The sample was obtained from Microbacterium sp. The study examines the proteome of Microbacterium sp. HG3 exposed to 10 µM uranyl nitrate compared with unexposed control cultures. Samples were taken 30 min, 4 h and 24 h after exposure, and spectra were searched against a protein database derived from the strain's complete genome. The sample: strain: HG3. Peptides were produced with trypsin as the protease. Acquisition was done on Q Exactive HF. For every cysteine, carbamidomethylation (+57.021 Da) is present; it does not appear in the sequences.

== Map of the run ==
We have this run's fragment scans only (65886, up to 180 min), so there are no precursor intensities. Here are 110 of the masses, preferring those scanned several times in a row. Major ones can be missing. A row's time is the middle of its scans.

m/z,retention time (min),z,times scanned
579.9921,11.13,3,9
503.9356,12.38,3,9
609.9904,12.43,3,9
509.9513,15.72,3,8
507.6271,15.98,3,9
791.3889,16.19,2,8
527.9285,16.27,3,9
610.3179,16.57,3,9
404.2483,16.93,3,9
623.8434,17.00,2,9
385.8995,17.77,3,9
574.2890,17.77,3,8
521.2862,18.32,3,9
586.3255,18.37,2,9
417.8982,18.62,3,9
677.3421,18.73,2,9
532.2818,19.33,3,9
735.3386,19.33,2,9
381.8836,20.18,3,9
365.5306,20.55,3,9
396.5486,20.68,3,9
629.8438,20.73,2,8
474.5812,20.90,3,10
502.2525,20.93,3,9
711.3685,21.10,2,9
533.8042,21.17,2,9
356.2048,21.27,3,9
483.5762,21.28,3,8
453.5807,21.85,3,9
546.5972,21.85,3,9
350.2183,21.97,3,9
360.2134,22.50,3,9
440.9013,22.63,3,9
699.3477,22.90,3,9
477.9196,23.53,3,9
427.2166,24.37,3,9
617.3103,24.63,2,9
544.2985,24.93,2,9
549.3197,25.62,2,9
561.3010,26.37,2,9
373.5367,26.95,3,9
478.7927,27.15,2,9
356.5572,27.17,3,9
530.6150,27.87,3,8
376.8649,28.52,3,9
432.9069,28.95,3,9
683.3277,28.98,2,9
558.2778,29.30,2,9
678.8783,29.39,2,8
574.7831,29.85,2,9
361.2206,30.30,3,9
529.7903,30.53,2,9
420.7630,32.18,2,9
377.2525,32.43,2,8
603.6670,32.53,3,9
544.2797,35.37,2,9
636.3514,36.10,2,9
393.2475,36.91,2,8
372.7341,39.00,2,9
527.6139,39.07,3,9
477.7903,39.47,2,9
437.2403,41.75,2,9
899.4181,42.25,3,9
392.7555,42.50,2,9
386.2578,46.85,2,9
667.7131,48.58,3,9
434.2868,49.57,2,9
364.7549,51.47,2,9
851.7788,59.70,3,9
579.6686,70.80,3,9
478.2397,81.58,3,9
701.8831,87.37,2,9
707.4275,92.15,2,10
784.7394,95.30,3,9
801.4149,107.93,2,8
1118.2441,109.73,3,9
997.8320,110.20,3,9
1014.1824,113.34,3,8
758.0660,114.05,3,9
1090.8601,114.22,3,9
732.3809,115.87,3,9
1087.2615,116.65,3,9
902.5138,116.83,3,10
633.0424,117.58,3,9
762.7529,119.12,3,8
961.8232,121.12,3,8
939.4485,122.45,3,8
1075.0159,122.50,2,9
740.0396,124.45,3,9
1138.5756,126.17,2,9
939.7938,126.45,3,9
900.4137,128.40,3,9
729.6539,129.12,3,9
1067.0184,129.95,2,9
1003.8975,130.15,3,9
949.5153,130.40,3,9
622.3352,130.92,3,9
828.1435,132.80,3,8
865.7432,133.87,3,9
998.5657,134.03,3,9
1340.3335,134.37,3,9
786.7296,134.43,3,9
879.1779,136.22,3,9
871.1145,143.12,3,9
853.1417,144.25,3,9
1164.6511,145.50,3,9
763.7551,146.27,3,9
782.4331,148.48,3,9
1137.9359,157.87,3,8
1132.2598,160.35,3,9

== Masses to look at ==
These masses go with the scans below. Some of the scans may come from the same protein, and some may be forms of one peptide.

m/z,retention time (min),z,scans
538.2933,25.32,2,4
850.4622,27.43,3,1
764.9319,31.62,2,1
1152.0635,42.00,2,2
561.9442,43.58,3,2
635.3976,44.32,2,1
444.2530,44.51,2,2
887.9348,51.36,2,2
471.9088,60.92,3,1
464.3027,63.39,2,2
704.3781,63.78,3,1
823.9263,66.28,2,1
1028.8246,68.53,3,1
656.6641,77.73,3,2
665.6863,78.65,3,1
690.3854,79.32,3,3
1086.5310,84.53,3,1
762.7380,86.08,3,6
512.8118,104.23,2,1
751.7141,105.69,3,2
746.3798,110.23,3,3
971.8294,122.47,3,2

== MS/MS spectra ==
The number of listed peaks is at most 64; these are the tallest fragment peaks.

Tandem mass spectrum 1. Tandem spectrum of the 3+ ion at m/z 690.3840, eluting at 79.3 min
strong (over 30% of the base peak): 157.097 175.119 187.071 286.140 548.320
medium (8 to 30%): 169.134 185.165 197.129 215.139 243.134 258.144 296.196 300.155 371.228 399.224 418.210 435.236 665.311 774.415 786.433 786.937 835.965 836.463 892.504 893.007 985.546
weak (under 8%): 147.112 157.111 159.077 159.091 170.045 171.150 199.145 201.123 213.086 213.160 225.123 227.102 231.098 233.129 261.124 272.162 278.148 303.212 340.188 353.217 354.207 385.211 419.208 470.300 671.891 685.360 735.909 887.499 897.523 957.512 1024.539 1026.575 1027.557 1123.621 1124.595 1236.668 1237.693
ID: VGEIVTENALRLPEIPYR
How sure: confident
Alternatives: none found
Protein: DNA ligase (ligA, A0AAJ5SGP7, Microbacterium maritypicum)
Labelled peaks:
b2 157.097
int GE-CO 159.077
y1 175.119
int IV-CO 185.165
int GE 187.071
int VT 201.123
int TE-H2O 213.086
int IV 213.160
int EI-CO 215.139
int EI-H2O 225.123
int PE 227.102
int TE 231.098
int PY-CO 233.129
int EI 243.134
a3 258.144
int PY 261.124
b3 286.140
int GEI 300.155
int LPE 340.188
a4 371.228
b4 399.224
y3-NH3 418.210
y3 435.236
y4 548.320
y12++ 735.909
y6 774.415
y13++ 786.433
y13++ M+1 786.937
y14++ 835.965
y7 887.499
y15++ 892.504
y15++ M+1 893.007
y17++ 985.546
y8-NH3 1026.575

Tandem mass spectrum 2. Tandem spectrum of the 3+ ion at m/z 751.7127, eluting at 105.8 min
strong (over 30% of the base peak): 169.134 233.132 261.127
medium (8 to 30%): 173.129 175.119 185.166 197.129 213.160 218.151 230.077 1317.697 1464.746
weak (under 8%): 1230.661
ID: M[+15.9949]LSLDNVFSIDELREWAAK
How sure: fairly confident
Alternatives: none found
Protein: DNA ligase (ligA, A0AAJ5SGP7, Microbacterium maritypicum)
Labelled peaks:
b2-CH4SO 197.129
y2 218.151
int DN 230.077
a2 233.132
b2 261.127
y10 1230.661
y11 1317.697
y12 1464.746

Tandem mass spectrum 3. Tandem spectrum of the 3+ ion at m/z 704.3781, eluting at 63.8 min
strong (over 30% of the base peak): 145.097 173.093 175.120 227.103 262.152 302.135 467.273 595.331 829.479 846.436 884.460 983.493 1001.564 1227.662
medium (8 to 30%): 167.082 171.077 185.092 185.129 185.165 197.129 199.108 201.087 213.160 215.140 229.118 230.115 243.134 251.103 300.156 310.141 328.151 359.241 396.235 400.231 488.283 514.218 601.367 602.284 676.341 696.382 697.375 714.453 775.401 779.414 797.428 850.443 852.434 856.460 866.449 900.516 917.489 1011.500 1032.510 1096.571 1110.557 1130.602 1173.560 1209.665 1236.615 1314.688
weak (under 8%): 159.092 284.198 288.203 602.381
ID: RAPAAQTTSPETADLLEALR
How sure: confident
Alternatives: none found
Protein: Septation protein SepH (sepH, A0ACD4BB07, Microbacterium maritypicum)
Labelled peaks:
y1 175.120
y2 288.203
int ADL 300.156
int ETA 302.135
int PET-H2O 310.141
int PET 328.151
y3 359.241
b4 396.235
b5 467.273
y4 488.283
int PETAD 514.218
b6 595.331
y5 601.367
b7 696.382
y6 714.453
b8-H2O 779.414
b8 797.428
y7 829.479
a9 856.460
b9-H2O 866.449
b9 884.460
y8 900.516
y9 1001.564
b11 1110.557
y10 1130.602
y11 1227.662
y12 1314.688

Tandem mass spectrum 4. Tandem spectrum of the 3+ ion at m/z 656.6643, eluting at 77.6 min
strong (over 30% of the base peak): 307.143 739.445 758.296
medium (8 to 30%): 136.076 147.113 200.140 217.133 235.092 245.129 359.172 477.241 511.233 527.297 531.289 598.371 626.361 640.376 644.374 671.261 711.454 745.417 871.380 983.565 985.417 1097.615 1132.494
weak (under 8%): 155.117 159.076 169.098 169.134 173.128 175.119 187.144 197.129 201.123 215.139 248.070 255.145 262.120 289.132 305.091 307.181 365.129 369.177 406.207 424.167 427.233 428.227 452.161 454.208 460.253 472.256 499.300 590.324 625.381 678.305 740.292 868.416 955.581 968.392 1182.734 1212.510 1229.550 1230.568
ID: VGDRVVLPFNISCGFCK
How sure: confident
Alternatives: none found
Labelled peaks:
y1 147.113
int IS-CO 173.128
int IS 201.123
int PF-CO 217.133
int PF 245.129
int SC 248.070
b5-H2O++ 255.145
int FN 262.120
y2-H2O 289.132
int SCG 305.091
y2 307.143
int PFN 359.172
int CGF 365.129
b4 428.227
int SCGF 452.161
y3 454.208
int LPFN 472.256
a5 499.300
y4 511.233
b5 527.297
a6 598.371
b6 626.361
y5 671.261
a7 711.454
b7 739.445
y6-H2O 740.292
y6 758.296
y7 871.380
y8-NH3 968.392
b9 983.565
y8 985.417
b10 1097.615
y9 1132.494
y10-NH3 1212.510
y10 1229.550

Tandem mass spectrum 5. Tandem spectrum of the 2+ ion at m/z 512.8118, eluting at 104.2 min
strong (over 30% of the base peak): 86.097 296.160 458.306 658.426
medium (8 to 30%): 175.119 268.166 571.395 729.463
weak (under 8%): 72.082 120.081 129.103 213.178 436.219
ID: [-17.0265]-QALASLGLLR
How sure: confident
Alternatives: none found
Protein: NUDIX hydrolase family protein (NMQ05_15010, A0ACD4B4R2, Microbacterium maritypicum)
Labelled peaks:
L/I immonium 86.097
y1 175.119
a3 268.166
b3 296.160
b5-H2O 436.219
y4 458.306
y5 571.395
y6 658.426
y7 729.463

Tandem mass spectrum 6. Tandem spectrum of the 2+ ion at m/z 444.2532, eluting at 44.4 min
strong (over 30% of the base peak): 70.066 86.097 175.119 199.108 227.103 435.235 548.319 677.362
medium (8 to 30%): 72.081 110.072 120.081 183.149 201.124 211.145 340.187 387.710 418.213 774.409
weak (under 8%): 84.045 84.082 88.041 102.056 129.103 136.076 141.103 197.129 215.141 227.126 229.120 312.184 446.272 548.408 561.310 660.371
Relative to scan 1, this peptide measures about 1181.64 Da lighter. Shared peaks include that scan's y1, y3, y4 and y6.
ID: LPEIPYR
How sure: confident
Alternatives: none found
Protein: DNA ligase (ligA, A0AAJ5SGP7, Microbacterium maritypicum)
Labelled peaks:
P immonium 70.066
E-H2O immonium 84.045
L/I immonium 86.097
E immonium 102.056
Y immonium 136.076
y1 175.119
a2 183.149
int PE-CO 199.108
b2 211.145
int PE 227.103
b3 340.187
y6++ 387.710
y3-NH3 418.213
y3 435.235
y4 548.319
y5 677.362
y6 774.409

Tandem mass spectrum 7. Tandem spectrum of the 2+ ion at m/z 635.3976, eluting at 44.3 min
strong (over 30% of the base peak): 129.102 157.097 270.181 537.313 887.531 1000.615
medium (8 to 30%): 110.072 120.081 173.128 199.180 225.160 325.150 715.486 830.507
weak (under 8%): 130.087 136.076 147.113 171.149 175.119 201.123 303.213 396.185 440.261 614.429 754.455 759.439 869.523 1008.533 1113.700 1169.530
ID: GVLIGDTVVLRK
How sure: confident
Alternatives: none found
Protein: DNA ligase (ligA, A0AAJ5SGP7, Microbacterium maritypicum)
Labelled peaks:
a2 129.102
y1-NH3 130.087
y1 147.113
b2 157.097
int TV-CO 173.128
int TV 201.123
b3 270.181
y2 303.213
y5 614.429
y6 715.486
y7 830.507
y8-H2O 869.523
y8 887.531
y9 1000.615
y10 1113.700

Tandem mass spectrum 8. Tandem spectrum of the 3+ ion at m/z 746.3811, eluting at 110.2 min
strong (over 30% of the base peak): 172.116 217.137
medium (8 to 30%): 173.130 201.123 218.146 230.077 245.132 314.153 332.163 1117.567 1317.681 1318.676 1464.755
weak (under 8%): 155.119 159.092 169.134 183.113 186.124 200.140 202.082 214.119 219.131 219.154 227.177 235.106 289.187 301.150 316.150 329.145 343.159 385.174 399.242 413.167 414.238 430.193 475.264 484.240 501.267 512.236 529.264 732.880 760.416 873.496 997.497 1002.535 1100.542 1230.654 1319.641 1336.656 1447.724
Compared with scan 2, this peptide measures about 15.99 Da lighter. Recurring here: scan 2's y2, y10, y11 and y12. Shifted by that mass: that scan's b2 to 245.132.
ID: MLSLDNVFSIDELREWAAK
How sure: confident
Alternatives: none found
Protein: DNA ligase (ligA, A0AAJ5SGP7, Microbacterium maritypicum)
Labelled peaks:
W immonium 159.092
int NV-CO 186.124
y2-H2O 200.140
y2-NH3 201.123
int DN-CO 202.082
int NV 214.119
a2 217.137
y2 218.146
int DN 230.077
int FS 235.106
b2 245.132
y3 289.187
b3-H2O 314.153
int SLD 316.150
int DNV 329.145
b3 332.163
int LDN 343.159
int SLDN 430.193
y4 475.264
y12++ 732.880
y6 760.416
y7 873.496
y8 1002.535
y9-NH3 1100.542
y9 1117.567
y10 1230.654
y11 1317.681
y11 M+1 1318.676
y12-NH3 1447.724
y12 1464.755

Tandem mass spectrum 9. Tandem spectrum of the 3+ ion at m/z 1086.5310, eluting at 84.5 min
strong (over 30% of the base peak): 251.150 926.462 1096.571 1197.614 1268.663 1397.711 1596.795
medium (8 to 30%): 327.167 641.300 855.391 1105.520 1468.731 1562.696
ID: LHPELQGQDSPTQMVGAAEATGLATIEHAER
How sure: fairly confident
Alternatives: none found
Protein: DNA ligase (ligA, A0AAJ5SGP7, Microbacterium maritypicum)
Labelled peaks:
b2 251.150
int PTQ 327.167
y5 641.300
y8 926.462
y10 1096.571
b10 1105.520
y11 1197.614
y12 1268.663
y13 1397.711
y14 1468.731
b14 1562.696
y16 1596.795

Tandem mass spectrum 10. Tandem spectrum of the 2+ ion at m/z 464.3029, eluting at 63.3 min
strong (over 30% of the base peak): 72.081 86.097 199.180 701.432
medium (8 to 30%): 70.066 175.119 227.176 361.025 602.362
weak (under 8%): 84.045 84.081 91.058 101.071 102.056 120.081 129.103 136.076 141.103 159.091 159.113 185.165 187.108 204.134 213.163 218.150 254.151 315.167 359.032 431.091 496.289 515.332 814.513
ID: LLVSLNIR
How sure: confident
Alternatives: none found
Protein: DNA ligase (ligA, A0AAJ5SGP7, Microbacterium maritypicum)
Labelled peaks:
V immonium 72.081
L/I immonium 86.097
int VS-CO 159.113
y1 175.119
int VS 187.108
a2 199.180
b2 227.176
int SLN 315.167
y4 515.332
y5 602.362
y6 701.432
y7 814.513

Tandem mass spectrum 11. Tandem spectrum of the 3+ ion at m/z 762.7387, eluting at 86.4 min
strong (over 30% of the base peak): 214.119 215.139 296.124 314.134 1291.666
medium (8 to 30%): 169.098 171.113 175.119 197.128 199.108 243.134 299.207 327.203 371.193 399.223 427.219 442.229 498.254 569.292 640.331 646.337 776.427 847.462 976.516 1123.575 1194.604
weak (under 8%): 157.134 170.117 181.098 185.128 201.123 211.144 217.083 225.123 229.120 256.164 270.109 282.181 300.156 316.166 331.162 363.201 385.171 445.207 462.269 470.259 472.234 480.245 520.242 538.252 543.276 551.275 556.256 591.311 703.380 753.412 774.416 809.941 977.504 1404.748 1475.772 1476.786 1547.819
ID: ELPTDIAAALPAFEAGKEVSTR
How sure: confident
Alternatives: none found
Labelled peaks:
y1 175.119
int AAA 214.119
a2 215.139
b2-H2O 225.123
b2 243.134
int IAA 256.164
int ALP 282.181
int PTD-H2O 296.124
int DIA 300.156
int PTD 314.134
int PAF 316.166
int IAAA 327.203
y3 363.201
int DIAA 371.193
int LPTD 427.219
int PAFE 445.207
y4 462.269
y9-NH3++ 480.245
int PTDIA 498.254
b5-H2O 538.252
b5 556.256
int PTDIAA 569.292
y5 591.311
y12++ 646.337
y7 776.427
y8 847.462
y10 1123.575
y11 1194.604
y12 1291.666
y13 1404.748

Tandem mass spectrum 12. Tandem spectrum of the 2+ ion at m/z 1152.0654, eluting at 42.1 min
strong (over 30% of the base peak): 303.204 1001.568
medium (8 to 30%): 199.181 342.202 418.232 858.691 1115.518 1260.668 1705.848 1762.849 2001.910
ID: LLDEAGWEEGSDGIREKDGVK
How sure: fairly confident
Alternatives: none found
Labelled peaks:
a2 199.181
y3 303.204
b3 342.202
y4 418.232
y9 1001.568
y12 1260.668

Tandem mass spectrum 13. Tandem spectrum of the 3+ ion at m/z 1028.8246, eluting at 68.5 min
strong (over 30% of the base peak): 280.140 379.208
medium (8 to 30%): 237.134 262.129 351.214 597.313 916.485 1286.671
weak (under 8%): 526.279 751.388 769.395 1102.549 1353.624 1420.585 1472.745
ID: AAHVFATAPDSDRASDADAIADLVEQSGQR
How sure: fairly confident
Alternatives: none found
Labelled peaks:
int HV 237.134
b3-H2O 262.129
b3 280.140
a4 351.214
b4 379.208
b5 526.279
b6 597.313
b8-H2O 751.388
b8 769.395
y8 916.485
y10 1102.549
y12 1286.671
y26++ 1353.624
y14 1472.745

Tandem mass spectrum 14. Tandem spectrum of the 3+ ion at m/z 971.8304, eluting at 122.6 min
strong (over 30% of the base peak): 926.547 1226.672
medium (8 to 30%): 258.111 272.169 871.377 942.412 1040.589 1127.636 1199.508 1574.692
ID: HGSMFDPVAGEAFDLIVSNPPFVITPR
How sure: fairly confident
Alternatives: none found
Protein: a variant or close relative of Methyltransferase (MLI01_01800, A0A4Y4B0F7, Microbacterium maritypicum)
Labelled peaks:
y2 272.169
b8 871.377
y8 926.547
b9 942.412
y9 1040.589
y10 1127.636
b12 1199.508
y11 1226.672
b15 1574.692

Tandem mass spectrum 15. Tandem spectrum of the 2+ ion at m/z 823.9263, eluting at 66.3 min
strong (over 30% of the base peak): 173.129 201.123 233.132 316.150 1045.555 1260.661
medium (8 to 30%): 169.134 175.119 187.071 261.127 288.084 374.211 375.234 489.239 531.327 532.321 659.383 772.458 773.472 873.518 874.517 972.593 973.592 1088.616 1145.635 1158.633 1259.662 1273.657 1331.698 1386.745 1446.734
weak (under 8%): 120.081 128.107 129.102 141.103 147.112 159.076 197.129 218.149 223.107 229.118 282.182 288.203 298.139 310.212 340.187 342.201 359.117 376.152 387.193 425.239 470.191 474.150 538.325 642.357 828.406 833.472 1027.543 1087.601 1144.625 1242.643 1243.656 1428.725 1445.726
ID: not identified
Seems to contain ions of: M[+15.9949]IIDLPDTTVSQVAK, charge 2, m/z 823.94; its peaks: y1 147.112, y2 218.149, b2 261.127, b3 374.211, b4 489.239, y8 833.472, y10 1045.555, y11 1158.633, y12 1273.657, y13 1386.745

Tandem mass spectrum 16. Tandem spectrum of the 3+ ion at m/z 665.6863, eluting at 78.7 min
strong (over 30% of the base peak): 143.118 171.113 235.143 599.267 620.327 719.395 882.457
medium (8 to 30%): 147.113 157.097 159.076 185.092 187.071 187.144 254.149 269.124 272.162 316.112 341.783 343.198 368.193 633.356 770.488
ID: GLTNAEIAQTLYVGESTVK via the M+1 peak
How sure: fairly confident
Alternatives: none found
Protein: Response regulator transcription factor (PWF71_12745, A0AAJ5SKK5, Microbacterium maritypicum)
Labelled peaks:
a2 143.118
y1 147.113
int VG 157.097
int GE-CO 159.076
b2 171.113
int GE 187.071
b3-H2O 254.149
b3 272.162
int QTL 343.198
b4-H2O 368.193
y6 620.327
y7 719.395
y8 882.457

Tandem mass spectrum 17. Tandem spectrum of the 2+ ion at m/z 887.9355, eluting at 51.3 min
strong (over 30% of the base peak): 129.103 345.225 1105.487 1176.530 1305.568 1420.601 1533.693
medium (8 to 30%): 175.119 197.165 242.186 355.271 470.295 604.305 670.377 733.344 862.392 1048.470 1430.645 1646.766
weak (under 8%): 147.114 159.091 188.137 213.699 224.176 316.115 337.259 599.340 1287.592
ID: KLLDEAGWEEGSDGIR
How sure: confident
Alternatives: none found
Labelled peaks:
W immonium 159.091
y1 175.119
b2-H2O 224.176
b2 242.186
int DEA 316.115
b3-H2O 337.259
y3 345.225
b3 355.271
b4 470.295
b5 599.340
y6 604.305
b6 670.377
y7 733.344
y8 862.392
y9 1048.470
y10 1105.487
y11 1176.530
y12 1305.568
y13 1420.601
b13 1430.645
y14 1533.693
y15 1646.766

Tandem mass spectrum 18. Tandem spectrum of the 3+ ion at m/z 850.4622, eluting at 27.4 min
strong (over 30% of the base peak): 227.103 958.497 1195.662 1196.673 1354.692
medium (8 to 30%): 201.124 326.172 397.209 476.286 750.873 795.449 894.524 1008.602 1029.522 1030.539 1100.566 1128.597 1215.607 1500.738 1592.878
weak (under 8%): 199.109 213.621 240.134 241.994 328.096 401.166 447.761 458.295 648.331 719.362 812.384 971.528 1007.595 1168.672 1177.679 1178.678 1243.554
ID: RTSHITVVLSTPEVAPAAAGDSNKK
How sure: fairly confident
Alternatives: none found
Labelled peaks:
int TP 199.109
int TV 201.124
int PE 227.103
int APA 240.134
int PEV 326.172
int PEVA 397.209
b8++ 447.761
y4 476.286
y6 648.331
y7 719.362
b7 795.449
b8 894.524
y10 958.497
b20-NH3++ 971.528
b9 1007.595
y11 1029.522
y12 1128.597
b11-H2O 1177.679
b11-H2O M+1 1178.678
b11 1195.662
b11 M+1 1196.673
y14 1354.692

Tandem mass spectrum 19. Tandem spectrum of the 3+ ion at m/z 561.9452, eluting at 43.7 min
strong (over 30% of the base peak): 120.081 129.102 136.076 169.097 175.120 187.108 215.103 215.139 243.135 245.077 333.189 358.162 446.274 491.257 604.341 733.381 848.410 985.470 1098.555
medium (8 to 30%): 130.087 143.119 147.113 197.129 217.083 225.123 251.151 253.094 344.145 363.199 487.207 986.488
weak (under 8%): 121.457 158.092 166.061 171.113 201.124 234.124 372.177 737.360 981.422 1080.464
ID: VDELELHDELGATSR
How sure: confident
Alternatives: none found
Protein: DNA ligase (ligA, A0AAJ5SGP7, Microbacterium maritypicum)
Labelled peaks:
int LG-CO 143.119
y1-NH3 158.092
int LG 171.113
y1 175.120
a2 187.108
b2 215.103
int EL-CO 215.139
int DE-CO 217.083
int EL-H2O 225.123
int EL 243.135
int DE 245.077
int LH 251.151
int HD 253.094
b3 344.145
int DEL 358.162
y3 363.199
int ELE 372.177
int DELE 487.207
y5 491.257
y6 604.341
y7 733.381
y8 848.410
y9 985.470
y10 1098.555

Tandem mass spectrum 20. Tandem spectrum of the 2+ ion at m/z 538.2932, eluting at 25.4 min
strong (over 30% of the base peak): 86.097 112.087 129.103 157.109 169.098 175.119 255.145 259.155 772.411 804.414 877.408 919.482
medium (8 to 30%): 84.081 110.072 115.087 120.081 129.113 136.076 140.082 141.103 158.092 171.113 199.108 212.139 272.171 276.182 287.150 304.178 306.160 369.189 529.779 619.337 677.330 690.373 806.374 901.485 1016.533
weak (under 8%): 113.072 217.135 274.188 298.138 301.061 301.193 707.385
ID: RFPAFANPR
How sure: confident
Alternatives: none found
Protein: DNA ligase (ligA, A0AAJ5SGP7, Microbacterium maritypicum)
Labelled peaks:
R-NH3 immonium 112.087
F immonium 120.081
a1 129.113
int PA-CO 141.103
y1-H2O 157.109
y1-NH3 158.092
int PA 169.098
y1 175.119
y2-NH3 255.145
y2 272.171
a2 276.182
b2-NH3 287.150
b2 304.178
y3-NH3 369.189
p-NH3++ 529.779
b5 619.337
b6 690.373
y7 772.411
b7 804.414
y8 919.482

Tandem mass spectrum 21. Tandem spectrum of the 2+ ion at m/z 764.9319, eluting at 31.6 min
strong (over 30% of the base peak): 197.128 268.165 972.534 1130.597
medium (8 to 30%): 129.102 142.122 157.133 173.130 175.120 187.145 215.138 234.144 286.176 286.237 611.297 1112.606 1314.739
ID: LTAIGTPEAEALKSK
How sure: fairly confident
Alternatives: none found
Labelled peaks:
y1-H2O 129.102
a2 187.145
b2-H2O 197.128
b2 215.138
y2 234.144
b3-H2O 268.165
b3 286.176
y9 972.534
y11 1130.597

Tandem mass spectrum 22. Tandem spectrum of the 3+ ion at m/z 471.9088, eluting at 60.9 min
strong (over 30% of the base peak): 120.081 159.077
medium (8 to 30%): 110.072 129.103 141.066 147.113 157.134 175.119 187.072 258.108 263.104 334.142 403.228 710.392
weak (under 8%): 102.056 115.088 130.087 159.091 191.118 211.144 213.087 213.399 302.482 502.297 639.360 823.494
ID: DAFDAALAHVANAK
How sure: confident
Alternatives: none found
Labelled peaks:
H immonium 110.072
F immonium 120.081
y1-H2O 129.103
y1-NH3 130.087
y1 147.113
a2 159.077
b2 187.072
int DAA 258.108
int FD 263.104
b3 334.142
y4 403.228
y5 502.297
y6 639.360
y7 710.392
y8 823.494

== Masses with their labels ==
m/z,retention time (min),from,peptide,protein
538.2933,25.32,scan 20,RFPAFANPR,ligA
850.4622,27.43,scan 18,RTSHITVVLSTPEVAPAAAGDSNKK,-
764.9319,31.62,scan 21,LTAIGTPEAEALKSK,-
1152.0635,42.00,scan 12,LLDEAGWEEGSDGIREKDGVK,-
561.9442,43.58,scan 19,VDELELHDELGATSR,ligA
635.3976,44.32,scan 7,GVLIGDTVVLRK,ligA
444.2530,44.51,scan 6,LPEIPYR,ligA
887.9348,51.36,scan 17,KLLDEAGWEEGSDGIR,-
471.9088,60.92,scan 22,DAFDAALAHVANAK,-
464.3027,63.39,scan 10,LLVSLNIR,ligA
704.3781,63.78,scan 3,RAPAAQTTSPETADLLEALR,sepH
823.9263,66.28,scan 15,unknown,-
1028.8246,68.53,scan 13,AAHVFATAPDSDRASDADAIADLVEQSGQR,-
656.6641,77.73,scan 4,VGDRVVLPFNISCGFCK,-
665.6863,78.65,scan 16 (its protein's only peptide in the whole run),GLTNAEIAQTLYVGESTVK via the M+1 peak,Response regulator transcription factor (A0AAJ5SKK5) (rests on one peptide)
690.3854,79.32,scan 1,VGEIVTENALRLPEIPYR,ligA
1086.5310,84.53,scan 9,LHPELQGQDSPTQMVGAAEATGLATIEHAER,ligA
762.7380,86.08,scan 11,ELPTDIAAALPAFEAGKEVSTR,-
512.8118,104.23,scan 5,[-17.0265]-QALASLGLLR,NUDIX hydrolase family protein (A0ACD4B4R2)
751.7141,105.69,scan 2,M[+15.9949]LSLDNVFSIDELREWAAK,ligA
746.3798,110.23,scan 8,MLSLDNVFSIDELREWAAK,ligA
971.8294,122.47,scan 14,HGSMFDPVAGEAFDLIVSNPPFVITPR,a variant or close relative of Methyltransferase (A0A4Y4B0F7)

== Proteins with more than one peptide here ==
- Scans 1, 2, 6, 7, 8, 9, 10, 19 and 20: 8 peptides of DNA ligase (ligA, A0AAJ5SGP7, Microbacterium maritypicum). These scans cover residues 54-103, 145-162, 229-237, 336-350, 413-424 and 602-609 of its 777 residues.